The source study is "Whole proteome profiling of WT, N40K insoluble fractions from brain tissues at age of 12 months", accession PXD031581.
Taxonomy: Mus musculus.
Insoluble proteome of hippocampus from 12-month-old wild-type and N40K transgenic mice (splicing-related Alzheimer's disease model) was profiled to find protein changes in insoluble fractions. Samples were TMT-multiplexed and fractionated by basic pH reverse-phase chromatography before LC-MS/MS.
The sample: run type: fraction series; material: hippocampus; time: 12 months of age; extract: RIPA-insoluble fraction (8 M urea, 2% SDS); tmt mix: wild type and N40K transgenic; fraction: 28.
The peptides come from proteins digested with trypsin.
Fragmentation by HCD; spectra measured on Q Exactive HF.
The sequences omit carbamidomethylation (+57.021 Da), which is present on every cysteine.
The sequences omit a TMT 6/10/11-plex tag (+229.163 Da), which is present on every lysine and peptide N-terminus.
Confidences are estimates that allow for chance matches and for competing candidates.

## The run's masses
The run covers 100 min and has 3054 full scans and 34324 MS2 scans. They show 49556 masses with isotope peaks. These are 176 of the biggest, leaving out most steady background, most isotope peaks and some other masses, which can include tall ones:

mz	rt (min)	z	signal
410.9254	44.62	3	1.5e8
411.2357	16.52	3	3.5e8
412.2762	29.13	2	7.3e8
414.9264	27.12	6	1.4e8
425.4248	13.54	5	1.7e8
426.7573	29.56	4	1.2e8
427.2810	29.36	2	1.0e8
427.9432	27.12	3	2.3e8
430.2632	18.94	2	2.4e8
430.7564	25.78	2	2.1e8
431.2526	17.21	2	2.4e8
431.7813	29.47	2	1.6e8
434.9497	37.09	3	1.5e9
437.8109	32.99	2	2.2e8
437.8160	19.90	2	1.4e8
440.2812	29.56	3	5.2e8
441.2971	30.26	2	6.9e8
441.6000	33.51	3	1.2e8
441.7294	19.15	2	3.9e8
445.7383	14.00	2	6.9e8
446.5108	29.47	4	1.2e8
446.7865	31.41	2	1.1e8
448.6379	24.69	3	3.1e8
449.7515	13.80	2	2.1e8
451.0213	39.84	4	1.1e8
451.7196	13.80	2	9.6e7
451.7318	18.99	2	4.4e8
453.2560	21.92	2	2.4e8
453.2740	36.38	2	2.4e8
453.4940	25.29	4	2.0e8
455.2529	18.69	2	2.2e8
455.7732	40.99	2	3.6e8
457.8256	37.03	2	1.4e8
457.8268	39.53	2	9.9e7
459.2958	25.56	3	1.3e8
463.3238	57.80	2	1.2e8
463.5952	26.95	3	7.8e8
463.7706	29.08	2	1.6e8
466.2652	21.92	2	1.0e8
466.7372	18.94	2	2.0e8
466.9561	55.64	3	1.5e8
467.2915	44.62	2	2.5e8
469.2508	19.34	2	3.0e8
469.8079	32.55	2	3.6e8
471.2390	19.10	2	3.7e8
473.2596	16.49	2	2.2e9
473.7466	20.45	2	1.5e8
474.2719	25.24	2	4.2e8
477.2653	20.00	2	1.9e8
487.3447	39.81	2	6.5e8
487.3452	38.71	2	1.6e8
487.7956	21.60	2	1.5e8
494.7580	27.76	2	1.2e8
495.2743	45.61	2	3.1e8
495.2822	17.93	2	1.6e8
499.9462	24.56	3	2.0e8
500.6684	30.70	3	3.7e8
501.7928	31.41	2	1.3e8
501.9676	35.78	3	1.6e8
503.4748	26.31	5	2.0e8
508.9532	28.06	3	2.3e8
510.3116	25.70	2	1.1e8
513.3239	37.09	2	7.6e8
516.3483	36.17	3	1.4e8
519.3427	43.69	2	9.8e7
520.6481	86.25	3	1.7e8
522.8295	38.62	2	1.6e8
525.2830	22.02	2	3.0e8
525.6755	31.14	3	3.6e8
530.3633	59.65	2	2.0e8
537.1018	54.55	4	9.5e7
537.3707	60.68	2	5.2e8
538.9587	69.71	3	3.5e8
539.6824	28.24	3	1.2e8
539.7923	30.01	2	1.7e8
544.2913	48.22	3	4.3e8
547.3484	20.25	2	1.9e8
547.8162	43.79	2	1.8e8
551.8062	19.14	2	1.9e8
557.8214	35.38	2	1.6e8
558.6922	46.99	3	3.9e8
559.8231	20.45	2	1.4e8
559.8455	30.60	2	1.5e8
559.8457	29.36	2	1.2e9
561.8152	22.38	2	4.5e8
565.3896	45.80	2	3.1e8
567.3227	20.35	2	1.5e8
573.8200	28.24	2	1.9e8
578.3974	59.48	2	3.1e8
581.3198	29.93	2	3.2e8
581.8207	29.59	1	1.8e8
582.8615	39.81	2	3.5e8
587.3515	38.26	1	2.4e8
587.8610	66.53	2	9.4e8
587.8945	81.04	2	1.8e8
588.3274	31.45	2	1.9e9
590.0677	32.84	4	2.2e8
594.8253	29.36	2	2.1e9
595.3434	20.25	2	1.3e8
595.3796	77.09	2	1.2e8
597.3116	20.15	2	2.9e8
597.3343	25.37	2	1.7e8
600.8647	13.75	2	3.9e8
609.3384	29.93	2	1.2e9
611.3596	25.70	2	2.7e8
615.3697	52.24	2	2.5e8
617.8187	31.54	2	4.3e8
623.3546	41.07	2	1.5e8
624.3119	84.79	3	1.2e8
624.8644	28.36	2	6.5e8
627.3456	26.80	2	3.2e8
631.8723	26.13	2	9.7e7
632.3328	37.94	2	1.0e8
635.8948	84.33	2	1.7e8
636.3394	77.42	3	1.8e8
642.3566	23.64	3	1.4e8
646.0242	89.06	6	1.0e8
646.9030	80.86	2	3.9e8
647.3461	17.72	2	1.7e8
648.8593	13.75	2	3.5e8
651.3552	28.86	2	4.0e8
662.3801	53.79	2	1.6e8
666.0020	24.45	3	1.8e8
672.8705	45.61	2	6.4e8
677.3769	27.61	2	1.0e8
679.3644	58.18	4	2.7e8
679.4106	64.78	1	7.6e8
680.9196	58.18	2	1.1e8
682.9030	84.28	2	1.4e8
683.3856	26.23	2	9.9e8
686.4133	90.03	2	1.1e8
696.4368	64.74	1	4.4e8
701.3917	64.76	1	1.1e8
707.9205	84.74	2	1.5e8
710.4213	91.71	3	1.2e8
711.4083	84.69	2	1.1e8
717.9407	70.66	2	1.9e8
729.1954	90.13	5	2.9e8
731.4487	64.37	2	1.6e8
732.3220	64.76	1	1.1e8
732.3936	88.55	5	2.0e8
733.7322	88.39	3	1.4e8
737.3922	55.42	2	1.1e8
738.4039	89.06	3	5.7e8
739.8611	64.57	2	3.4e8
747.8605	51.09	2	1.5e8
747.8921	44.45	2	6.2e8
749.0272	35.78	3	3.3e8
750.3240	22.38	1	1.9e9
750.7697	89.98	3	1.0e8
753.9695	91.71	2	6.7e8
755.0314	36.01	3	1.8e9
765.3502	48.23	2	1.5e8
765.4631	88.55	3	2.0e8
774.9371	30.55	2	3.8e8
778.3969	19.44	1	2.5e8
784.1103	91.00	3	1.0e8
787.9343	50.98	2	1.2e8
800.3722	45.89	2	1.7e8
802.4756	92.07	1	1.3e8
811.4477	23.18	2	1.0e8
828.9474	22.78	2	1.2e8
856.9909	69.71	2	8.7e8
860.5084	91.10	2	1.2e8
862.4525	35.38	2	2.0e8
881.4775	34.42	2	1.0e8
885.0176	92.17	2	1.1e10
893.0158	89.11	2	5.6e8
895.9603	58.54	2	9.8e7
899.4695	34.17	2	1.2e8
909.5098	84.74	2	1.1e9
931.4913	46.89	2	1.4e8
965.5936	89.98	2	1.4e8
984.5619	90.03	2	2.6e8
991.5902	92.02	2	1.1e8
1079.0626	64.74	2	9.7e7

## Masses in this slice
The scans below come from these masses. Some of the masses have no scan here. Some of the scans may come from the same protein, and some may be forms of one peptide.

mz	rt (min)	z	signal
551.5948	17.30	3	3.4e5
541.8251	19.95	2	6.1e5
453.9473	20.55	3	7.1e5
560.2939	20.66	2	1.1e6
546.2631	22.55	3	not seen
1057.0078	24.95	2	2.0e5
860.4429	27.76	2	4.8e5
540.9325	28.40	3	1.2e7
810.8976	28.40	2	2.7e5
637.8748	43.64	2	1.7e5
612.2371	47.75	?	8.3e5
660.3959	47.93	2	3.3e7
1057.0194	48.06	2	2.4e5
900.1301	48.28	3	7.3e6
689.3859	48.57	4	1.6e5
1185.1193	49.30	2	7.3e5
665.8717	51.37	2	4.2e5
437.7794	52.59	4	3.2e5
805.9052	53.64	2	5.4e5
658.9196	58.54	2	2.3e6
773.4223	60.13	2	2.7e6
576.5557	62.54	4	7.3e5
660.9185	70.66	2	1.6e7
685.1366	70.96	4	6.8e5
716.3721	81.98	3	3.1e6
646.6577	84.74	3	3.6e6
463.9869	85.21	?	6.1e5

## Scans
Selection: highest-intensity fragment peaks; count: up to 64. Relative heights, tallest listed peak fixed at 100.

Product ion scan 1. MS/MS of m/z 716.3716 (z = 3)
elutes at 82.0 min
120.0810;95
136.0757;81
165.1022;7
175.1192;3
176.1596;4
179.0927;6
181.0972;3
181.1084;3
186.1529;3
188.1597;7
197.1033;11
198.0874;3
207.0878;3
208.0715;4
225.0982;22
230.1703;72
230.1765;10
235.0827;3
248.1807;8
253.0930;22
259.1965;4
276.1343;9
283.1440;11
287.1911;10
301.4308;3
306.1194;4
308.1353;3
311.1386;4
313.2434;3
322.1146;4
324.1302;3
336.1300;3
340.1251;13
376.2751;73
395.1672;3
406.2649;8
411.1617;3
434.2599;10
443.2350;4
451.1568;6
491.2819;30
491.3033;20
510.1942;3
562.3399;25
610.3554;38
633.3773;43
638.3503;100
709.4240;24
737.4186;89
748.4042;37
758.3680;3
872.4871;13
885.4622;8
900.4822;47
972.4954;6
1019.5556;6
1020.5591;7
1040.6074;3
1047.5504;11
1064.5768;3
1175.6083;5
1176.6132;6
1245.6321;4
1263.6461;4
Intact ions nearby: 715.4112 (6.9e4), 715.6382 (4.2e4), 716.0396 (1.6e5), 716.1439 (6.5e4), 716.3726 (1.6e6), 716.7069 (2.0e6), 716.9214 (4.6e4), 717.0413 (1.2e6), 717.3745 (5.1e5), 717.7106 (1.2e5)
Proposed peptides:
  GFGFVYFQSHDAADK, confident
Identified fragments: [(120.0810, "immonium F"), (136.0757, "immonium Y"), (197.1033, "SH-CO internal"), (207.0878, "SH-H2O internal"), (225.0982, "SH internal"), (230.1703, "tag ion"), (253.0930, "HD internal"), (259.1965, "a1"), (276.1343, "FQ internal"), (283.1440, "YF-CO internal"), (287.1911, "b1"), (311.1386, "YF internal"), (322.1146, "SHD-H2O internal"), (324.1302, "HDA internal"), (340.1251, "SHD internal"), (376.2751, "y1"), (395.1672, "HDAA internal"), (406.2649, "a2"), (411.1617, "SHDA internal"), (434.2599, "b2"), (443.2350, "y6^2"), (491.2819, "b3"), (491.3033, "y2"), (562.3399, "y3"), (610.3554, "a4"), (633.3773, "y4"), (638.3503, "b4"), (709.4240, "a5"), (737.4186, "b5"), (748.4042, "y5"), (872.4871, "a6"), (885.4622, "y6"), (900.4822, "b6"), (972.4954, "y7"), (1019.5556, "a7"), (1020.5591, "a7+i"), (1047.5504, "b7"), (1175.6083, "b8"), (1176.6132, "b8+i")]

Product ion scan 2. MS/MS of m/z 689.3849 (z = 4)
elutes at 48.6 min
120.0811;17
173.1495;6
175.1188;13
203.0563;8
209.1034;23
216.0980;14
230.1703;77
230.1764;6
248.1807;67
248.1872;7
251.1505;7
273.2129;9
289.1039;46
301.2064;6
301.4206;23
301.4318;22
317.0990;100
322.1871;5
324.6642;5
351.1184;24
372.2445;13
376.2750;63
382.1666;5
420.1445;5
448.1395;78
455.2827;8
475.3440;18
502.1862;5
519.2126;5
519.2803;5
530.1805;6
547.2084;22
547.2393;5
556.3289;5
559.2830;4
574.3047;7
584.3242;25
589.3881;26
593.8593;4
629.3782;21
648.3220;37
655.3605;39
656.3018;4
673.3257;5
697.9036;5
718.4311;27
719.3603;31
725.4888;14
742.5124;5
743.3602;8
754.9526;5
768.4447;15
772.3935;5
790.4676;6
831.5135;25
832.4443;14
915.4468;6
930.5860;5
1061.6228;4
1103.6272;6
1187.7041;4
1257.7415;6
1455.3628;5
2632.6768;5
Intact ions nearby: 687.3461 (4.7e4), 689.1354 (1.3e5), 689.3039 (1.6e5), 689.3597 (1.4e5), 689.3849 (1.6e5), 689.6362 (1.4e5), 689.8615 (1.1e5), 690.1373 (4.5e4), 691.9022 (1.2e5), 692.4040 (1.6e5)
Proposed peptides:
  AAM(ox)EALQSQALHATSQQPLRK with an M+1 precursor, confident
Identified fragments: [(230.1703, "tag ion"), (273.2129, "a1"), (301.2064, "b1"), (322.1871, "ALH internal"), (372.2445, "b2"), (376.2750, "y1"), (455.2827, "b3-CH4SO"), (519.2803, "b3"), (584.3242, "b4-CH4SO"), (593.8593, "y8^2"), (629.3782, "y9^2"), (648.3220, "b4"), (655.3605, "b5-CH4SO"), (697.9036, "y10^2"), (719.3603, "b5"), (725.4888, "y4-NH3"), (742.5124, "y4"), (768.4447, "b6-CH4SO"), (832.4443, "b6"), (1257.7415, "y9")]

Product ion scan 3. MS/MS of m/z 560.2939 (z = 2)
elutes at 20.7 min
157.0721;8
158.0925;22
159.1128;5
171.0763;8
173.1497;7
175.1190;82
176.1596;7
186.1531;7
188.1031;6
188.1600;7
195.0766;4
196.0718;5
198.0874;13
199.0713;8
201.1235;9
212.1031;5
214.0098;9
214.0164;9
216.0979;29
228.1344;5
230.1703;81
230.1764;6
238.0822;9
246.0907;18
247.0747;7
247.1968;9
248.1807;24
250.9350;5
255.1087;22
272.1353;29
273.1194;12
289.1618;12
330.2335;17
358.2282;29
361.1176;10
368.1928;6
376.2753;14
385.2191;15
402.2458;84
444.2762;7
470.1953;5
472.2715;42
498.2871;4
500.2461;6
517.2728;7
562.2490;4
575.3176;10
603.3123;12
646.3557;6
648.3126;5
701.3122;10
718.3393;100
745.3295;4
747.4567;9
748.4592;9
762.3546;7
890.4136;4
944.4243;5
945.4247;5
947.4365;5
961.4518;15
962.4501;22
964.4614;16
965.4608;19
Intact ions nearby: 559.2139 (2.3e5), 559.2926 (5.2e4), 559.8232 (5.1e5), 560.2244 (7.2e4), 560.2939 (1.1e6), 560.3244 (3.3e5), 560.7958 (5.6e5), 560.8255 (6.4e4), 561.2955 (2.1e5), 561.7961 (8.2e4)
Proposed peptides:
  QNMDINR, confident
Identified fragments: [(158.0925, "y1-NH3"), (175.1190, "y1"), (228.1344, "IN internal"), (230.1703, "tag ion"), (246.0907, "NM internal"), (247.0747, "MD internal"), (272.1353, "y2-NH3"), (289.1618, "y2"), (330.2335, "a1"), (358.2282, "b1"), (361.1176, "NMD internal"), (385.2191, "y3-NH3"), (402.2458, "y3"), (444.2762, "a2"), (472.2715, "b2"), (500.2461, "y4-NH3"), (517.2728, "y4"), (575.3176, "a3"), (603.3123, "b3"), (648.3126, "y5"), (701.3122, "b4-NH3"), (718.3393, "b4"), (745.3295, "y6-NH3"), (762.3546, "y6")]

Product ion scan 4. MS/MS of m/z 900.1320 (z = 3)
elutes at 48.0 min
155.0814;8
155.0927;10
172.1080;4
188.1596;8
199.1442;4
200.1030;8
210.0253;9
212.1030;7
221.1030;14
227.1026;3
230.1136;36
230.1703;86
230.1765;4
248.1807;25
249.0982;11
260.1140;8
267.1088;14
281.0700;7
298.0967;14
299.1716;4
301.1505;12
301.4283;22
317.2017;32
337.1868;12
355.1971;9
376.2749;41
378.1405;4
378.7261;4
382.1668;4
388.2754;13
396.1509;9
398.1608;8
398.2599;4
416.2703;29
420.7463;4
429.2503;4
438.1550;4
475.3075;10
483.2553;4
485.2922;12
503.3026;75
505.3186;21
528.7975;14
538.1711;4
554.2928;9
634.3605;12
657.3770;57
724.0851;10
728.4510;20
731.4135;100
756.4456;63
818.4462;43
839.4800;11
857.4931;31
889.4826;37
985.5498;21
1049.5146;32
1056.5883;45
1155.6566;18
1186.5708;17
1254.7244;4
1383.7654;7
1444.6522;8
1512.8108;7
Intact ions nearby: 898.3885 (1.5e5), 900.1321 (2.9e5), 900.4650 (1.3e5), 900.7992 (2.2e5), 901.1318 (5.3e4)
Proposed peptides:
  SVSPGVTQAVVEEHCASPEEK, confident
Identified fragments: [(155.0814, "PG internal"), (172.1080, "QA-CO internal"), (199.1442, "VV internal"), (200.1030, "QA internal"), (212.1030, "TQ-H2O internal"), (227.1026, "PE internal"), (230.1136, "TQ internal"), (230.1703, "tag ion"), (249.0982, "EH-H2O internal"), (267.1088, "EH internal"), (298.0967, "HC internal"), (299.1716, "QAV internal"), (301.1505, "TQA internal"), (317.2017, "b1"), (355.1971, "PGVT internal"), (376.2749, "y1"), (378.1405, "EEH-H2O internal"), (388.2754, "a2"), (396.1509, "EEH internal"), (398.2599, "b2-H2O"), (416.2703, "b2"), (475.3075, "a3"), (483.2553, "PGVTQ internal"), (485.2922, "b3-H2O"), (503.3026, "b3"), (505.3186, "y2"), (554.2928, "PGVTQA internal"), (634.3605, "y3"), (657.3770, "b5"), (728.4510, "a6"), (731.4135, "y4"), (756.4456, "b6"), (818.4462, "y5"), (839.4800, "b7-H2O"), (857.4931, "b7"), (889.4826, "y6"), (985.5498, "b8"), (1049.5146, "y7"), (1056.5883, "b9"), (1155.6566, "b10"), (1186.5708, "y8"), (1254.7244, "b11"), (1383.7654, "b12"), (1444.6522, "y10"), (1512.8108, "b13")]

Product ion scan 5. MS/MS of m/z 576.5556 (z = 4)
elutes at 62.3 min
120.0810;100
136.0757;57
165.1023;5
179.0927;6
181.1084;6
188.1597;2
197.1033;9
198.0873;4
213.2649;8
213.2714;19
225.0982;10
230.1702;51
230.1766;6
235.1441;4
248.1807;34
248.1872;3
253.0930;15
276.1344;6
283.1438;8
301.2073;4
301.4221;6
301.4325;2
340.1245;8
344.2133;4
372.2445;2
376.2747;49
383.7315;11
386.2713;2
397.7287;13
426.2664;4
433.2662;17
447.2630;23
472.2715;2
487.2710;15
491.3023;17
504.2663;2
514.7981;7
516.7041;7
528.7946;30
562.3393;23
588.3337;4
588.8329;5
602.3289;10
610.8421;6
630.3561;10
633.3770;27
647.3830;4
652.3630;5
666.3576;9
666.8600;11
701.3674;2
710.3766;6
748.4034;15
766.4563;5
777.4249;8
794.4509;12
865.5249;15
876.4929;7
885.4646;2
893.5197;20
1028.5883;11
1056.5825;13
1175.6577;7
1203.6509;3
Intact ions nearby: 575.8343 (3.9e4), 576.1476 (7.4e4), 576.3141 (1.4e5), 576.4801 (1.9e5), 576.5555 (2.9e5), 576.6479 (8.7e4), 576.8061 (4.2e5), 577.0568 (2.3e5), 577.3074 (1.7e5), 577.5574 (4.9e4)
Compared with scan 1, the neutral mass is about 156.10 Da heavier. The peaks in common include scan 1's y1, y2, y3, y4, y5 and y6. Shifted by that mass: scan 1's b3 to 647.3830 (b4 here), b4 to 794.4509 (b5 here), b5 to 893.5197 (b6 here), b6 to 1056.5825 (b7 here), b7 to 1203.6509 (b8 here).
Proposed peptides:
  RGFGFVYFQSHDAADK, confident
Identified fragments: [(120.0810, "immonium F"), (136.0757, "immonium Y"), (197.1033, "SH-CO internal"), (225.0982, "SH internal"), (230.1702, "tag ion"), (253.0930, "HD internal"), (276.1344, "FQ internal"), (340.1245, "SHD internal"), (376.2747, "y1"), (386.2713, "b1"), (397.7287, "b5^2"), (426.2664, "b2-NH3"), (447.2630, "b6^2"), (491.3023, "y2"), (528.7946, "b7^2"), (562.3393, "y3"), (602.3289, "b8^2"), (630.3561, "b4-NH3"), (633.3770, "y4"), (647.3830, "b4"), (666.3576, "b9^2"), (666.8600, "b9^2+i"), (701.3674, "b10-NH3^2"), (748.4034, "y5"), (766.4563, "a5"), (777.4249, "b5-NH3"), (794.4509, "b5"), (865.5249, "a6"), (876.4929, "b6-NH3"), (885.4646, "y6"), (893.5197, "b6"), (1028.5883, "a7"), (1056.5825, "b7"), (1175.6577, "a8"), (1203.6509, "b8")]

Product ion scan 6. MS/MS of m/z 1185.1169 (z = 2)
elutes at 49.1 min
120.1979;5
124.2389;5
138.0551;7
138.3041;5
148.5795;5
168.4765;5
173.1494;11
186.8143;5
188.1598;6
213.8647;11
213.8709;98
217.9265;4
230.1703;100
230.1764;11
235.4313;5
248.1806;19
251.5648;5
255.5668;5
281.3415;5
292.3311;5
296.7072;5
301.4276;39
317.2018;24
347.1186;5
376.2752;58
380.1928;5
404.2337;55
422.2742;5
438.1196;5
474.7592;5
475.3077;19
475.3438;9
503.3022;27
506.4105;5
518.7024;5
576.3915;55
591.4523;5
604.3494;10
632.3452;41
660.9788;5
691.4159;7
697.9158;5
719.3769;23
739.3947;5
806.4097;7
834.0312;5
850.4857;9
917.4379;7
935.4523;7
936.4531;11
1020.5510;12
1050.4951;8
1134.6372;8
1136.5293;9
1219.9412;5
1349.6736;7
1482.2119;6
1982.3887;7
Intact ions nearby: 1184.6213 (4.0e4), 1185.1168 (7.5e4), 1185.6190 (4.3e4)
Proposed peptides:
  SSVESSENSVLGNSADTVK with an M+1 precursor, probable
Identified fragments: [(230.1703, "tag ion"), (317.2018, "b1"), (376.2752, "y1"), (404.2337, "b2"), (475.3077, "a3"), (475.3438, "y2"), (503.3022, "b3"), (576.3915, "y3"), (604.3494, "a4"), (632.3452, "b4"), (691.4159, "y4"), (719.3769, "b5"), (806.4097, "b6"), (917.4379, "b7-H2O"), (935.4523, "b7"), (936.4531, "b7+i"), (1020.5510, "y8"), (1136.5293, "b9")]

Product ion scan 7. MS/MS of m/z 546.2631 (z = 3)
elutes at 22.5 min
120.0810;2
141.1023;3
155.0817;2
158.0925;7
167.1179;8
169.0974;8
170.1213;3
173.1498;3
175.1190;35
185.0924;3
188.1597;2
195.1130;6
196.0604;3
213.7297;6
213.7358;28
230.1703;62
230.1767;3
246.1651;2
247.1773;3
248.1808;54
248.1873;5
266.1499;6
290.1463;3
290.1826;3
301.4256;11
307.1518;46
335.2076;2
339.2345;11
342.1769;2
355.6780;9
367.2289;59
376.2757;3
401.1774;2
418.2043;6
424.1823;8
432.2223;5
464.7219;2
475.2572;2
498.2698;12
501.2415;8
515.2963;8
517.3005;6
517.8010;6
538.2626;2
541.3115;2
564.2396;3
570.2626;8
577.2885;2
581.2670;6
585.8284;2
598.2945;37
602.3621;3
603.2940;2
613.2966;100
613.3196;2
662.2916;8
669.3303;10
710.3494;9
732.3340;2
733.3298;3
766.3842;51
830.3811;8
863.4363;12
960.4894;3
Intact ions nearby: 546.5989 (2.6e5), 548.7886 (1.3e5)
Proposed peptides:
  HMDPPPAPM(ox)QDR, confident
Identified fragments: [(141.1023, "PA-CO internal"), (158.0925, "y1-NH3"), (167.1179, "PP-CO internal"), (169.0974, "PA internal"), (175.1190, "y1"), (195.1130, "PP internal"), (230.1703, "tag ion"), (266.1499, "PPA internal"), (290.1463, "y2"), (307.1518, "b3^2"), (339.2345, "a1"), (355.6780, "b4^2"), (367.2289, "b1"), (401.1774, "y3-NH3"), (418.2043, "y3"), (498.2698, "b2"), (501.2415, "y4-CH4SO"), (538.2626, "y10-CH4SO^2"), (570.2626, "y10^2"), (598.2945, "y5-CH4SO"), (613.2966, "b3"), (662.2916, "y5"), (669.3303, "y6-CH4SO"), (710.3494, "b4"), (733.3298, "y6"), (766.3842, "y7-CH4SO"), (830.3811, "y7"), (863.4363, "y8-CH4SO"), (960.4894, "y9-CH4SO")]

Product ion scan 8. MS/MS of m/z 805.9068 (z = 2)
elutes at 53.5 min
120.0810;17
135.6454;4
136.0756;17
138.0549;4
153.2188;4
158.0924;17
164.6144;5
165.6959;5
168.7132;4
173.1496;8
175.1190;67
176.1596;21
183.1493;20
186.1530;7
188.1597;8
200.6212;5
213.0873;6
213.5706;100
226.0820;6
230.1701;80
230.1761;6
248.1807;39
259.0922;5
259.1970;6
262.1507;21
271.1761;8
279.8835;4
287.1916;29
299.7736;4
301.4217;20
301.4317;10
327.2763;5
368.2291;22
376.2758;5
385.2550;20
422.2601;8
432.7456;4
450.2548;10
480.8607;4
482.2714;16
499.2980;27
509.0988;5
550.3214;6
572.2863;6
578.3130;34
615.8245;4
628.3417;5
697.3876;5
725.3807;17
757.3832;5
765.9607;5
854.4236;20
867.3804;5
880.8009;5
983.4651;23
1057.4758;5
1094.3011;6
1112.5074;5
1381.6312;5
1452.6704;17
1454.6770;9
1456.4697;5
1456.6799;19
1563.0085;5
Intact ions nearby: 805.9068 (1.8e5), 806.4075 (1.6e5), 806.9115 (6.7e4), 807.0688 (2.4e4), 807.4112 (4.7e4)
Proposed peptides:
  GYQFEEENPLR, confident
Identified fragments: [(120.0810, "immonium F"), (136.0756, "immonium Y"), (158.0924, "y1-NH3"), (175.1190, "y1"), (230.1701, "tag ion"), (259.0922, "EE internal"), (259.1970, "a1"), (271.1761, "y2-NH3"), (287.1916, "b1"), (368.2291, "y3-NH3"), (385.2550, "y3"), (422.2601, "a2"), (450.2548, "b2"), (482.2714, "y4-NH3"), (499.2980, "y4"), (550.3214, "a3"), (578.3130, "b3"), (628.3417, "y5"), (697.3876, "a4"), (725.3807, "b4"), (757.3832, "y6"), (854.4236, "b5"), (983.4651, "b6"), (1112.5074, "b7")]

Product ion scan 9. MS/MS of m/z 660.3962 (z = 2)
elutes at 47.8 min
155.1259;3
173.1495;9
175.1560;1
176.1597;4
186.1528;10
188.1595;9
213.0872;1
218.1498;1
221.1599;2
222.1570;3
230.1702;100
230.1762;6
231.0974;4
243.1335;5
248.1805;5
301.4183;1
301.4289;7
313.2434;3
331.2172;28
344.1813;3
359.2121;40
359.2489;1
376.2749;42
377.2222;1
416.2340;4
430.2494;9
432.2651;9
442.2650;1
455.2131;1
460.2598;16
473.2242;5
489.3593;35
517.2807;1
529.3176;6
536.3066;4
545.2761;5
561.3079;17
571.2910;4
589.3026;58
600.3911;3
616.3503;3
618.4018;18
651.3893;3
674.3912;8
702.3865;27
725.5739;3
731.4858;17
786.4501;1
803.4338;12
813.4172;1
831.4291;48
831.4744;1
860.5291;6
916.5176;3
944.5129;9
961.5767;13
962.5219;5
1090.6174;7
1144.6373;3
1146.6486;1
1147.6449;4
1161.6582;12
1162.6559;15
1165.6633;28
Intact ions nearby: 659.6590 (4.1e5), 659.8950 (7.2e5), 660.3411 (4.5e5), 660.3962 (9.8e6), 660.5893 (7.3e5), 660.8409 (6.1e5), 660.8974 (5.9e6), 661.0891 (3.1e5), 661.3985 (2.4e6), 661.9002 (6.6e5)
Proposed peptides:
  ETELELK, confident
Identified fragments: [(213.0872, "TE-H2O internal"), (230.1702, "tag ion"), (231.0974, "TE internal"), (243.1335, "EL internal"), (331.2172, "a1"), (344.1813, "TEL internal"), (359.2121, "b1"), (359.2489, "y1-NH3"), (376.2749, "y1"), (432.2651, "a2"), (460.2598, "b2"), (473.2242, "TELE internal"), (489.3593, "y2"), (561.3079, "a3"), (571.2910, "b3-H2O"), (589.3026, "b3"), (600.3911, "y3-H2O"), (618.4018, "y3"), (651.3893, "precursor-H2O^2"), (674.3912, "a4"), (702.3865, "b4"), (731.4858, "y4"), (803.4338, "a5"), (813.4172, "b5-H2O"), (831.4291, "b5"), (860.5291, "y5"), (916.5176, "a6"), (944.5129, "b6"), (961.5767, "y6")]

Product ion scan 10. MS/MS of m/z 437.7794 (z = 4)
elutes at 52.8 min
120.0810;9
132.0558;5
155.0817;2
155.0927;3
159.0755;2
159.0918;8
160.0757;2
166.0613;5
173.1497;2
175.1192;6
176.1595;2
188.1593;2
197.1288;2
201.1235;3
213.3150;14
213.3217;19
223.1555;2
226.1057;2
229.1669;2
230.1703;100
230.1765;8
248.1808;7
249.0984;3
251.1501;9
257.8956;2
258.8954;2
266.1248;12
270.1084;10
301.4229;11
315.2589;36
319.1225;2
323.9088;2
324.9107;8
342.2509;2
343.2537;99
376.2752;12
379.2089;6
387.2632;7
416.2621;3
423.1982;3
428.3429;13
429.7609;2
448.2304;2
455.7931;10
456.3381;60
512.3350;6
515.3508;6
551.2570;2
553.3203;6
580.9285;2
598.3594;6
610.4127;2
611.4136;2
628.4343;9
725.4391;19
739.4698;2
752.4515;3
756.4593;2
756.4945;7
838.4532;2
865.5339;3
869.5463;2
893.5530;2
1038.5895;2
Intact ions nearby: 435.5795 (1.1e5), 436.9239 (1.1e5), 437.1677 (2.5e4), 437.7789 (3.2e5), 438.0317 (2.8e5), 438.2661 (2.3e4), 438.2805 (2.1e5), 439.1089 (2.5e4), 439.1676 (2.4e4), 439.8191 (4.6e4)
Proposed peptides:
  LLPGDIHQIRK, confident
Identified fragments: [(155.0817, "PG internal"), (223.1555, "IH-CO internal"), (230.1703, "tag ion"), (251.1501, "IH internal"), (266.1248, "HQ internal"), (270.1084, "PGD internal"), (315.2589, "a1"), (343.2537, "b1"), (376.2752, "y1"), (379.2089, "IHQ internal"), (387.2632, "y4^2"), (423.1982, "GDIH internal"), (428.3429, "a2"), (455.7931, "y5^2"), (456.3381, "b2"), (512.3350, "y6^2"), (515.3508, "y2-NH3"), (598.3594, "y8^2"), (610.4127, "b4"), (628.4343, "y3-NH3"), (725.4391, "b5"), (756.4945, "y4-NH3"), (893.5530, "y5-NH3")]

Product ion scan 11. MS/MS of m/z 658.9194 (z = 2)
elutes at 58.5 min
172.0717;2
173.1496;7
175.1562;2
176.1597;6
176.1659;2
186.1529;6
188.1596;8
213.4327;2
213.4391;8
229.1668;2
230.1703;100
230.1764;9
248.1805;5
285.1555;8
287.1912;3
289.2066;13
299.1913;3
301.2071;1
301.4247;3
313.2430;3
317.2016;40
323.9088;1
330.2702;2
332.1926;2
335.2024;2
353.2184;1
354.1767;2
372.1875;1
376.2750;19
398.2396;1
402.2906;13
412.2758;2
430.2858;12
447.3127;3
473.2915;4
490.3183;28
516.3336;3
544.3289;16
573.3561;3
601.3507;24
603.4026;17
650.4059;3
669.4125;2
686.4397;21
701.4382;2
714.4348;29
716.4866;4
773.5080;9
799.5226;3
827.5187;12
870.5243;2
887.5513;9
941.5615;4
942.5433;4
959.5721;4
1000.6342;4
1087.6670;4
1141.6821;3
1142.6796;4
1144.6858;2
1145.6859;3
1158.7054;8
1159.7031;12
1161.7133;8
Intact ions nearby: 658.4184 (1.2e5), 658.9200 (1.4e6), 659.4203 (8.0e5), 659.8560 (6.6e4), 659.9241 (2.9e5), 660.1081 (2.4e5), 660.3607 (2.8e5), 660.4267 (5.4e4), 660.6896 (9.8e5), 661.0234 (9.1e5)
Proposed peptides:
  SINGLINK, confident
Identified fragments: [(172.0717, "NG internal"), (230.1703, "tag ion"), (285.1555, "ING internal"), (289.2066, "a1"), (317.2016, "b1"), (376.2750, "y1"), (398.2396, "INGL internal"), (402.2906, "a2"), (412.2758, "b2-H2O"), (430.2858, "b2"), (473.2915, "y2-NH3"), (490.3183, "y2"), (516.3336, "a3"), (544.3289, "b3"), (573.3561, "a4"), (601.3507, "b4"), (603.4026, "y3"), (650.4059, "precursor-NH3^2"), (686.4397, "a5"), (714.4348, "b5"), (716.4866, "y4"), (773.5080, "y5"), (799.5226, "a6"), (827.5187, "b6"), (870.5243, "y6-NH3"), (887.5513, "y6"), (941.5615, "b7"), (1000.6342, "y7")]

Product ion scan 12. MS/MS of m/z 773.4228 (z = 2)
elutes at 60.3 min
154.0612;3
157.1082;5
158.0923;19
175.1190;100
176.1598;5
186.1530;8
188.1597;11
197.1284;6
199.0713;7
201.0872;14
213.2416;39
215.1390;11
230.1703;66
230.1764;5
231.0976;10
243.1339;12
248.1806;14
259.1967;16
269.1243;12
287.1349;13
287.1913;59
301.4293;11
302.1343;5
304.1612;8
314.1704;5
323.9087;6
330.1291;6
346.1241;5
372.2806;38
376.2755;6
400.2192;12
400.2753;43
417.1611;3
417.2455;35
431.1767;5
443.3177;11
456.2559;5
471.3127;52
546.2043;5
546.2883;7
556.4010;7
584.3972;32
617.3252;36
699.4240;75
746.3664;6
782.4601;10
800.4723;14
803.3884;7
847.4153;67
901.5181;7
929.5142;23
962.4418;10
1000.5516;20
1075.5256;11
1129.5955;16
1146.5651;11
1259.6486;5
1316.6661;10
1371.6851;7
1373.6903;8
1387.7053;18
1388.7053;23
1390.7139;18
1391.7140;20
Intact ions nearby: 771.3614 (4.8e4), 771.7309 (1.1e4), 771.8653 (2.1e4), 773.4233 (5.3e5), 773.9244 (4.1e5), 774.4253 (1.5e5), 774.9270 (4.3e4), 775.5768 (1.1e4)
Proposed peptides:
  GLALDTEAELER, confident
Identified fragments: [(157.1082, "y1-H2O"), (158.0923, "y1-NH3"), (175.1190, "y1"), (201.0872, "EA internal"), (215.1390, "EL-CO internal"), (230.1703, "tag ion"), (231.0976, "TE internal"), (243.1339, "EL internal"), (259.1967, "a1"), (287.1349, "y2-NH3"), (287.1913, "b1"), (302.1343, "TEA internal"), (304.1612, "y2"), (314.1704, "AEL internal"), (330.1291, "EAE internal"), (346.1241, "DTE internal"), (372.2806, "a2"), (400.2192, "y3-NH3"), (400.2753, "b2"), (417.1611, "DTEA internal"), (417.2455, "y3"), (431.1767, "TEAE internal"), (443.3177, "a3"), (471.3127, "b3"), (546.2883, "y4"), (556.4010, "a4"), (584.3972, "b4"), (617.3252, "y5"), (699.4240, "b5"), (746.3664, "y6"), (782.4601, "b6-H2O"), (800.4723, "b6"), (847.4153, "y7"), (901.5181, "a7"), (929.5142, "b7"), (962.4418, "y8"), (1000.5516, "b8"), (1075.5256, "y9"), (1129.5955, "b9"), (1146.5651, "y10"), (1259.6486, "y11")]

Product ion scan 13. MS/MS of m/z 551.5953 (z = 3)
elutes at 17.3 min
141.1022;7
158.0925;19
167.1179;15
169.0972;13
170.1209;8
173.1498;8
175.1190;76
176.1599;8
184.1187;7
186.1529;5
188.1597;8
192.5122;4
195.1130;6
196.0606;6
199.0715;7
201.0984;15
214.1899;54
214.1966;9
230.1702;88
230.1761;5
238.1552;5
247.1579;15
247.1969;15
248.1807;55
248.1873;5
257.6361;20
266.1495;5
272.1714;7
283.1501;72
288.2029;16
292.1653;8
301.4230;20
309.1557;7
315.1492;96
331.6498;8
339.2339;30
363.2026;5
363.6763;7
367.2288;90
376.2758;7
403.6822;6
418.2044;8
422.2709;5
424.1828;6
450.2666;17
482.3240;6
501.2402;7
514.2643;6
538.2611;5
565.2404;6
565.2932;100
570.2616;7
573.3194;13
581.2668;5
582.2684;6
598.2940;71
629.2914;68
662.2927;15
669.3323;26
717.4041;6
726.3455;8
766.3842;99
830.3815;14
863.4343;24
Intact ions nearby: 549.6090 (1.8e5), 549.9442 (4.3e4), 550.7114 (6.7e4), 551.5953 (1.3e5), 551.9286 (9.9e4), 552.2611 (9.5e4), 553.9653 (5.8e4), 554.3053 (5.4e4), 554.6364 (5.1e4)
Compared with scan 7, this peptide measures about 16.00 Da heavier. Shared peaks include that scan's b1, y1, y3, y5, y7 and y10^2. Shifted by that mass, divided by the ion's charge: that scan's b2 to 514.2643, b3 to 629.2914, b3^2 to 315.1492, b4 to 726.3455, b4^2 to 363.6763.
Proposed peptides:
  HM(ox)DPPPAPM(ox)QDR, confident
Identified fragments: [(158.0925, "y1-NH3"), (175.1190, "y1"), (184.1187, "b1^2"), (230.1702, "tag ion"), (257.6361, "b2^2"), (266.1495, "PPA internal"), (292.1653, "PPP internal"), (315.1492, "b3^2"), (331.6498, "y5^2"), (339.2339, "a1"), (363.2026, "PPPA internal"), (363.6763, "b4^2"), (367.2288, "b1"), (418.2044, "y3"), (450.2666, "b2-CH4SO"), (501.2402, "y4-CH4SO"), (514.2643, "b2"), (538.2611, "y10-CH4SO^2"), (565.2404, "y4"), (565.2932, "b3-CH4SO"), (570.2616, "y10^2"), (598.2940, "y5-CH4SO"), (629.2914, "b3"), (662.2927, "y5"), (669.3323, "y6-CH4SO"), (726.3455, "b4"), (766.3842, "y7-CH4SO"), (830.3815, "y7"), (863.4343, "y8-CH4SO")]

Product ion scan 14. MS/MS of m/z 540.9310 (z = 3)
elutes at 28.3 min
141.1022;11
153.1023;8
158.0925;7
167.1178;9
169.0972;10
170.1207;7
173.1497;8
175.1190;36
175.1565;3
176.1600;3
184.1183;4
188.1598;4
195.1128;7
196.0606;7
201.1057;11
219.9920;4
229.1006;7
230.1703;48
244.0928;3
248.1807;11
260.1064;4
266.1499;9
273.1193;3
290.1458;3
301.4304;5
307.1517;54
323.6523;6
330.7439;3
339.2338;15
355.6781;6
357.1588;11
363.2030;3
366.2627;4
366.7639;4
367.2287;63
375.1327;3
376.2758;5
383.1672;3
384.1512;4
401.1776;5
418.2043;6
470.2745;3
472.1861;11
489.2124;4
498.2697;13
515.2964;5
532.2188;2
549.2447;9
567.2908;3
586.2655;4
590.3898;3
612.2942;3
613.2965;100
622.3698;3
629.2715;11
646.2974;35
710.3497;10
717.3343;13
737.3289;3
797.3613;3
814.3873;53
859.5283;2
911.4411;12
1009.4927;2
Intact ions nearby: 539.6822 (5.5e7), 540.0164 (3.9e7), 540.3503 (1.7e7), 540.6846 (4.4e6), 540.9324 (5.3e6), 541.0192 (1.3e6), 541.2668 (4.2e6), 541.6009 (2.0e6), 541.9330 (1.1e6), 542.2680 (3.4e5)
Compared with scan 7, the neutral mass is about 16.00 Da lighter. The peaks in common include scan 7's b2, b3, b3^2, b4, b4^2, y1, y2 and y3. Moved by the same mass: scan 7's y5 to 646.2974, y6 to 717.3343, y7 to 814.3873.
Proposed peptides:
  HMDPPPAPMQDR, confident
Identified fragments: [(141.1022, "PA-CO internal"), (158.0925, "y1-NH3"), (167.1178, "PP-CO internal"), (169.0972, "PA internal"), (175.1190, "y1"), (184.1183, "b1^2"), (195.1128, "PP internal"), (201.1057, "PM-CO internal"), (229.1006, "PM internal"), (230.1703, "tag ion"), (244.0928, "QD internal"), (260.1064, "MQ internal"), (266.1499, "PPA internal"), (273.1193, "y2-NH3"), (290.1458, "y2"), (307.1517, "b3^2"), (323.6523, "y5^2"), (339.2338, "a1"), (355.6781, "b4^2"), (357.1588, "PMQ internal"), (363.2030, "PPPA internal"), (367.2287, "b1"), (375.1327, "MQD internal"), (401.1776, "y3-NH3"), (418.2043, "y3"), (470.2745, "a2"), (472.1861, "PMQD internal"), (498.2697, "b2"), (532.2188, "y4-NH3"), (549.2447, "y4"), (613.2965, "b3"), (629.2715, "y5-NH3"), (646.2974, "y5"), (710.3497, "b4"), (717.3343, "y6"), (797.3613, "y7-NH3"), (814.3873, "y7"), (911.4411, "y8")]

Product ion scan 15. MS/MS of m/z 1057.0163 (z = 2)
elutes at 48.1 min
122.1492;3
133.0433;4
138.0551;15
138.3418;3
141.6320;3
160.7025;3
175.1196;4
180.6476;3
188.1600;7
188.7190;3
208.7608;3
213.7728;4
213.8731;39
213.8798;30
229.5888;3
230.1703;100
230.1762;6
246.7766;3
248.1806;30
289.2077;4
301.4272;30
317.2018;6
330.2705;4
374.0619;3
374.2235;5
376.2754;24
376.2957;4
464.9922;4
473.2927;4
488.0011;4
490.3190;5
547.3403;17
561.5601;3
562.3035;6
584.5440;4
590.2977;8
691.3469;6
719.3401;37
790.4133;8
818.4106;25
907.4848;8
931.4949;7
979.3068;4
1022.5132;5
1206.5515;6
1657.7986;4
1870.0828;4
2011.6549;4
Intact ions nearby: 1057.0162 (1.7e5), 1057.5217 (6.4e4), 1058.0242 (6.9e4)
Proposed peptides:
  SGSEEVLCDSCIGNK, confident
Identified fragments: [(133.0433, "immonium C(cam)"), (230.1703, "tag ion"), (289.2077, "a1"), (317.2018, "b1"), (374.2235, "b2"), (376.2754, "y1"), (473.2927, "y2-NH3"), (490.3190, "y2"), (547.3403, "y3"), (562.3035, "a4"), (590.2977, "b4"), (691.3469, "a5"), (719.3401, "b5"), (790.4133, "a6"), (818.4106, "b6"), (907.4848, "y6"), (931.4949, "b7"), (1022.5132, "y7"), (1206.5515, "b9")]

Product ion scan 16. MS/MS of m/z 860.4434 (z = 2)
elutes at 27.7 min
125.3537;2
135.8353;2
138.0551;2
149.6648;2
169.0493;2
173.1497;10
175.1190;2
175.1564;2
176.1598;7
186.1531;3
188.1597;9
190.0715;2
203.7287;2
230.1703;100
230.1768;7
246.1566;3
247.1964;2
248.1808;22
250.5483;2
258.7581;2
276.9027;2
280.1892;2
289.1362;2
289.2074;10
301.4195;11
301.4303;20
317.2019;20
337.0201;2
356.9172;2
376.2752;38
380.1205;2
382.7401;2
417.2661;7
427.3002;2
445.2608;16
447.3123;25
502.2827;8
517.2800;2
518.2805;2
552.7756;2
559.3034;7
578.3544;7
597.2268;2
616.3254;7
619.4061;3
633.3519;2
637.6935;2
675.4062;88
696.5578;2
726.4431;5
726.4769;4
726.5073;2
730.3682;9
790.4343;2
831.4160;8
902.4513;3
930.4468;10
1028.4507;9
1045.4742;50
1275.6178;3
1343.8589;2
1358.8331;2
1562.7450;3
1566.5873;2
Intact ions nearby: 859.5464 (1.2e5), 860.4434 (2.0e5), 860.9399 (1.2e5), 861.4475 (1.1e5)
Proposed peptides:
  SQGGGNEADPMAK, confident
Identified fragments: [(230.1703, "tag ion"), (289.2074, "a1"), (317.2019, "b1"), (376.2752, "y1"), (417.2661, "a2"), (445.2608, "b2"), (447.3123, "y2"), (502.2827, "b3"), (552.7756, "y8^2"), (559.3034, "b4"), (578.3544, "y3"), (616.3254, "b5"), (675.4062, "y4"), (730.3682, "b6"), (790.4343, "y5"), (902.4513, "a8"), (930.4468, "b8"), (1028.4507, "b9-NH3"), (1045.4742, "b9"), (1275.6178, "y11")]

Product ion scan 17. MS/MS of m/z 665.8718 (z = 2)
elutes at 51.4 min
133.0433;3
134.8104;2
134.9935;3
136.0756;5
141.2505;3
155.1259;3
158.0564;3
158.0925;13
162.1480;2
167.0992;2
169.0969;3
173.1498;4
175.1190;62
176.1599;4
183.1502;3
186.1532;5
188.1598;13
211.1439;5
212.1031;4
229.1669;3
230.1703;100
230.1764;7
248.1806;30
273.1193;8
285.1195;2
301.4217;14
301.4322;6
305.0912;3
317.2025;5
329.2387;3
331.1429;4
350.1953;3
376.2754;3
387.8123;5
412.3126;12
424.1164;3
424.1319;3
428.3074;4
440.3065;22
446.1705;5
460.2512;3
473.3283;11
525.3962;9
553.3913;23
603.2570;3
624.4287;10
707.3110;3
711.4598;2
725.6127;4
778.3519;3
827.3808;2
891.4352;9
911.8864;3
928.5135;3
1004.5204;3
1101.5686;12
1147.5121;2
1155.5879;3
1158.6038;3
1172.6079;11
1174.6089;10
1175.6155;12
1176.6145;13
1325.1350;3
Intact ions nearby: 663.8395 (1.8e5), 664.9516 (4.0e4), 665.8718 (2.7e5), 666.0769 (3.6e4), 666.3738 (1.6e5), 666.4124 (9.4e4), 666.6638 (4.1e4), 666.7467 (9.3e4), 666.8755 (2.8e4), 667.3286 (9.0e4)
Proposed peptides:
  PLLASCGLDR, confident
Identified fragments: [(133.0433, "immonium C(cam)"), (158.0925, "y1-NH3"), (175.1190, "y1"), (230.1703, "tag ion"), (273.1193, "y2-NH3"), (305.0912, "SCG internal"), (331.1429, "CGL internal"), (412.3126, "a2"), (440.3065, "b2"), (446.1705, "CGLD internal"), (460.2512, "y4"), (525.3962, "a3"), (553.3913, "b3"), (603.2570, "y5-NH3"), (624.4287, "b4"), (707.3110, "y6"), (711.4598, "b5"), (778.3519, "y7"), (891.4352, "y8"), (928.5135, "b7"), (1004.5204, "y9")]

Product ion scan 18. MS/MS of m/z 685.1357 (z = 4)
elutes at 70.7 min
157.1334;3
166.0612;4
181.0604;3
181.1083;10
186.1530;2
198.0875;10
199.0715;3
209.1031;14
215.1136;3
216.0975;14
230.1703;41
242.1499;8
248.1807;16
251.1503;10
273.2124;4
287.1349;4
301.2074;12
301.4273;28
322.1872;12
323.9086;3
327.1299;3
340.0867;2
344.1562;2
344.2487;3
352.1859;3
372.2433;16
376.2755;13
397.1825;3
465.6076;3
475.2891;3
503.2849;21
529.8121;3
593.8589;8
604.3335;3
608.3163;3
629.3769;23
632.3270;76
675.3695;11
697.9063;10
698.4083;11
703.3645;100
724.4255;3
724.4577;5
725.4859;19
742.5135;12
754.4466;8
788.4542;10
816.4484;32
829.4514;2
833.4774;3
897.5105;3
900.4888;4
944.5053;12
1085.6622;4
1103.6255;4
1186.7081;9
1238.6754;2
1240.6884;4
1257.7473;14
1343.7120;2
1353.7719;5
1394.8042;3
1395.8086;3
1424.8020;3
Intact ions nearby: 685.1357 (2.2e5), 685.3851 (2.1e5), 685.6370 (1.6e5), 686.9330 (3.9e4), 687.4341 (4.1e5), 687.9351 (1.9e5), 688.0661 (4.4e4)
Proposed peptides:
  AAMEALQSQALHATSQQPLRK, confident
Identified fragments: [(181.1083, "HA-CO internal"), (198.0875, "QS-H2O internal"), (209.1031, "HA internal"), (216.0975, "QS internal"), (230.1703, "tag ion"), (242.1499, "LQ internal"), (251.1503, "LH internal"), (273.2124, "a1"), (287.1349, "SQA internal"), (301.2074, "b1"), (322.1872, "ALH internal"), (344.1562, "QSQ internal"), (344.2487, "a2"), (372.2433, "b2"), (376.2755, "y1"), (397.1825, "HATS internal"), (465.6076, "y10^3"), (475.2891, "a3"), (503.2849, "b3"), (593.8589, "y8^2"), (604.3335, "a4"), (629.3769, "y9^2"), (632.3270, "b4"), (675.3695, "a5"), (697.9063, "y10^2"), (698.4083, "y10^2+i"), (703.3645, "b5"), (725.4859, "y4-NH3"), (742.5135, "y4"), (754.4466, "y11^2"), (788.4542, "a6"), (816.4484, "b6"), (897.5105, "y14^2"), (944.5053, "b7"), (1085.6622, "y7"), (1186.7081, "y8"), (1257.7473, "y9"), (1343.7120, "b11"), (1394.8042, "y10"), (1395.8086, "y10+i")]

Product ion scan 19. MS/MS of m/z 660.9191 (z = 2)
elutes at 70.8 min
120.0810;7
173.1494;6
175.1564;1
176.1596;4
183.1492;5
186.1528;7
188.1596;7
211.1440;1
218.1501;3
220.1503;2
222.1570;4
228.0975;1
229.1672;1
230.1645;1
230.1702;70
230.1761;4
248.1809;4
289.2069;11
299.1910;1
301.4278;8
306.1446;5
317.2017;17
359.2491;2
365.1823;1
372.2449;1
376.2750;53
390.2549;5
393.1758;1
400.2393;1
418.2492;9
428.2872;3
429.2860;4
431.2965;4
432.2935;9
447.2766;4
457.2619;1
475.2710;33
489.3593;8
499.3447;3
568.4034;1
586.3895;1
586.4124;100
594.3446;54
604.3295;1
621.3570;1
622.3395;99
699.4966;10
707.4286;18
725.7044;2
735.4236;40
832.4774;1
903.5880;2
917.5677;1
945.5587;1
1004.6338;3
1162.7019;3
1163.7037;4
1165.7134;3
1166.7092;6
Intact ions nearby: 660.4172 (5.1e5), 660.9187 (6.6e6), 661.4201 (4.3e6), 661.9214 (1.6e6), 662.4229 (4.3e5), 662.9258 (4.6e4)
Proposed peptides:
  STGFIPIK, confident
Identified fragments: [(120.0810, "immonium F"), (183.1492, "IP-CO internal"), (211.1440, "IP internal"), (230.1702, "tag ion"), (289.2069, "a1"), (306.1446, "TGF internal"), (317.2017, "b1"), (359.2491, "y1-NH3"), (376.2750, "y1"), (390.2549, "a2"), (400.2393, "b2-H2O"), (418.2492, "b2"), (447.2766, "a3"), (457.2619, "b3-H2O"), (475.2710, "b3"), (489.3593, "y2"), (568.4034, "y3-H2O"), (586.4124, "y3"), (594.3446, "a4"), (604.3295, "b4-H2O"), (622.3395, "b4"), (699.4966, "y4"), (707.4286, "a5"), (735.4236, "b5"), (832.4774, "b6"), (903.5880, "y6"), (917.5677, "a7"), (945.5587, "b7"), (1004.6338, "y7")]

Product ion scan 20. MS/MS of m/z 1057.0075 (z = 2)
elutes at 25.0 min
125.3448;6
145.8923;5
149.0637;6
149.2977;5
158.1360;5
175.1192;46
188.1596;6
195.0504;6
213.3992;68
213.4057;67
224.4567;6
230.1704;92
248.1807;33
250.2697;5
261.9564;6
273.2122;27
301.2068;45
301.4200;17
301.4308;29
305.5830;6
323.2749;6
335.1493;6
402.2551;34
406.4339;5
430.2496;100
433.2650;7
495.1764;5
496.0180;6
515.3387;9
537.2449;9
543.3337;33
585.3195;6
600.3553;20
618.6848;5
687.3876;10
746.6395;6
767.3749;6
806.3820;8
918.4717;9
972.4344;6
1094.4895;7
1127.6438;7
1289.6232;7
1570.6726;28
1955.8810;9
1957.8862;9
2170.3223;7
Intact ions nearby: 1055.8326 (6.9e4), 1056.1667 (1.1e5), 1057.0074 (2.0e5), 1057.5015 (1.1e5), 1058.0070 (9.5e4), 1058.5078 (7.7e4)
Proposed peptides:
  AELGSGSSTGSSGPATTTCR, confident
Identified fragments: [(175.1192, "y1"), (230.1704, "tag ion"), (273.2122, "a1"), (301.2068, "b1"), (335.1493, "y2"), (402.2551, "a2"), (430.2496, "b2"), (515.3387, "a3"), (537.2449, "y4"), (543.3337, "b3"), (600.3553, "b4"), (687.3876, "b5"), (806.3820, "y7"), (918.4717, "b8"), (1094.4895, "y11"), (1289.6232, "b13-H2O"), (1570.6726, "y17")]

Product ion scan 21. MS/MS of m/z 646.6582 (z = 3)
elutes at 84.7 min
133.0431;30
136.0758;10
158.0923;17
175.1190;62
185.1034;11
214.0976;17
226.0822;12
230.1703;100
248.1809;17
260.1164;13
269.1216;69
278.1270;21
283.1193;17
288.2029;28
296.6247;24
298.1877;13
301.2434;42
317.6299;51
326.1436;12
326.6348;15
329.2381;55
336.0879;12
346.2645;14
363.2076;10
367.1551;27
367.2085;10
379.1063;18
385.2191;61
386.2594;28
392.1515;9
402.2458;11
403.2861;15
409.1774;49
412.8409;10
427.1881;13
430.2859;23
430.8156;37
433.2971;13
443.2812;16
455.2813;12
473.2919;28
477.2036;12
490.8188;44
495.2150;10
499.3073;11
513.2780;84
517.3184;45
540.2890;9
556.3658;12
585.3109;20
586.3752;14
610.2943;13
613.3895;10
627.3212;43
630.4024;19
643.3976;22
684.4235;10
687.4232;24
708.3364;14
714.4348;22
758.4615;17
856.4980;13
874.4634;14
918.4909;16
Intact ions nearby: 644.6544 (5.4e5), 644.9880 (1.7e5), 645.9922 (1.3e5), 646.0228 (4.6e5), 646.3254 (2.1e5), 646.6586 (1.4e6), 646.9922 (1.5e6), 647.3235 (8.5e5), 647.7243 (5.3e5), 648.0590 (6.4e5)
Proposed peptides: not identified

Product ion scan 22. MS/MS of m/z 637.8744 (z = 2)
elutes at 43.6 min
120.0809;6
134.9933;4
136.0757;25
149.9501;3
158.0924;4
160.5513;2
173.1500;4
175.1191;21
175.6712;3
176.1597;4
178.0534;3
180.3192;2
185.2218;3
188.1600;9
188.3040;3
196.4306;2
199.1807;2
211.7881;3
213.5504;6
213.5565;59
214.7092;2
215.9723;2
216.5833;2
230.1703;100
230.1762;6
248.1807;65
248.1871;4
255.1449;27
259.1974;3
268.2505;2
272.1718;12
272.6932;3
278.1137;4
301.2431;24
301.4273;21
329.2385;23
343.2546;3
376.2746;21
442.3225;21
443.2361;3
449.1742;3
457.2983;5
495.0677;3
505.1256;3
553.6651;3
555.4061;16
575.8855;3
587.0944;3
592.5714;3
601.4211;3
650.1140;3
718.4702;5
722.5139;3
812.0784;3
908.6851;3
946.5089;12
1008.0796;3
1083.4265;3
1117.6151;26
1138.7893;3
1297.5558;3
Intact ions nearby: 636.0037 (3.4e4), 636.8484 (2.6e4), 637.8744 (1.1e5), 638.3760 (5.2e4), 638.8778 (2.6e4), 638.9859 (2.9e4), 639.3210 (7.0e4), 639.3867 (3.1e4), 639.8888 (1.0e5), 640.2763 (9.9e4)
Proposed peptides:
  VLIYNGNPR, confident
Identified fragments: [(136.0757, "immonium Y"), (158.0924, "y1-NH3"), (175.1191, "y1"), (230.1703, "tag ion"), (255.1449, "y2-NH3"), (272.1718, "y2"), (301.2431, "a1"), (329.2385, "b1"), (442.3225, "b2"), (443.2361, "y4"), (449.1742, "YNGN internal"), (555.4061, "b3"), (718.4702, "b4"), (946.5089, "y8")]

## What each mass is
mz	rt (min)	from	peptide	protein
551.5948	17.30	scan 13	HM(ox)DPPPAPM(ox)QDR	Map1b
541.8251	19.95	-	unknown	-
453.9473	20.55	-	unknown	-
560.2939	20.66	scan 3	QNMDINR	Dock1
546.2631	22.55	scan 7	HMDPPPAPM(ox)QDR	Map1b
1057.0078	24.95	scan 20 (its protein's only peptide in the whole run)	AELGSGSSTGSSGPATTTCR	Pde8b (rests on one peptide)
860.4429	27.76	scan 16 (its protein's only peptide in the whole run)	SQGGGNEADPMAK	Spats2l (rests on one peptide)
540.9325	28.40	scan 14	HMDPPPAPMQDR	Map1b
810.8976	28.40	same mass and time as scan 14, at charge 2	HMDPPPAPMQDR	Map1b
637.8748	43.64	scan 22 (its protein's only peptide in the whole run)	VLIYNGNPR	Itga8 (rests on one peptide)
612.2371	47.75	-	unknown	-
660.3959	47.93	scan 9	ETELELK	Septin8
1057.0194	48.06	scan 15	SGSEEVLCDSCIGNK	Trim29
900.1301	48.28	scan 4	SVSPGVTQAVVEEHCASPEEK	Map1b
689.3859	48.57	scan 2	AAM(ox)EALQSQALHATSQQPLRK with an M+1 precursor	Septin8
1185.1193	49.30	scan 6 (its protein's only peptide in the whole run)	SSVESSENSVLGNSADTVK with an M+1 precursor	Cep97 (rests on one peptide)
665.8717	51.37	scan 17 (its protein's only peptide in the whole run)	PLLASCGLDR	Wdr74 (rests on one peptide)
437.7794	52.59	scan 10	LLPGDIHQIRK	Dock1
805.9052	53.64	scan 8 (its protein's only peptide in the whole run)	GYQFEEENPLR	Pex5 (rests on one peptide)
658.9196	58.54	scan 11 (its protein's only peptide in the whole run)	SINGLINK	Cwc22 (rests on one peptide)
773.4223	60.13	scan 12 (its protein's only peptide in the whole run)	GLALDTEAELER	Snap47 (rests on one peptide)
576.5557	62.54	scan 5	RGFGFVYFQSHDAADK	Hnrnpa0
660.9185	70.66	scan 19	STGFIPIK	Map1b
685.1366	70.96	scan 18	AAMEALQSQALHATSQQPLRK	Septin8
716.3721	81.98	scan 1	GFGFVYFQSHDAADK	Hnrnpa0
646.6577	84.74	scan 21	unknown	-
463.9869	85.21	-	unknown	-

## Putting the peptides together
- Scans 1 and 5: 2 peptides of Heterogeneous nuclear ribonucleoprotein A0 (Hnrnpa0, Q9CX86). These scans cover residues 139-154 of its 305 residues.
- Scans 2, 9 and 18: 2 peptides of Septin-8 (Septin8, Q8CHH9). These scans cover residues 354-360 and 403-423 of its 429 residues.
- Scans 3 and 10: 2 peptides of Dedicator of cytokinesis protein 1 (Dock1, Q8BUR4). These scans cover residues 207-213 and 387-397 of its 1865 residues.
- Scans 4, 7, 13, 14 and 19: 3 peptides of Microtubule-associated protein 1B (Map1b, P14873). These scans cover residues 1291-1311, 1457-1464 and 2193-2204 of its 2464 residues.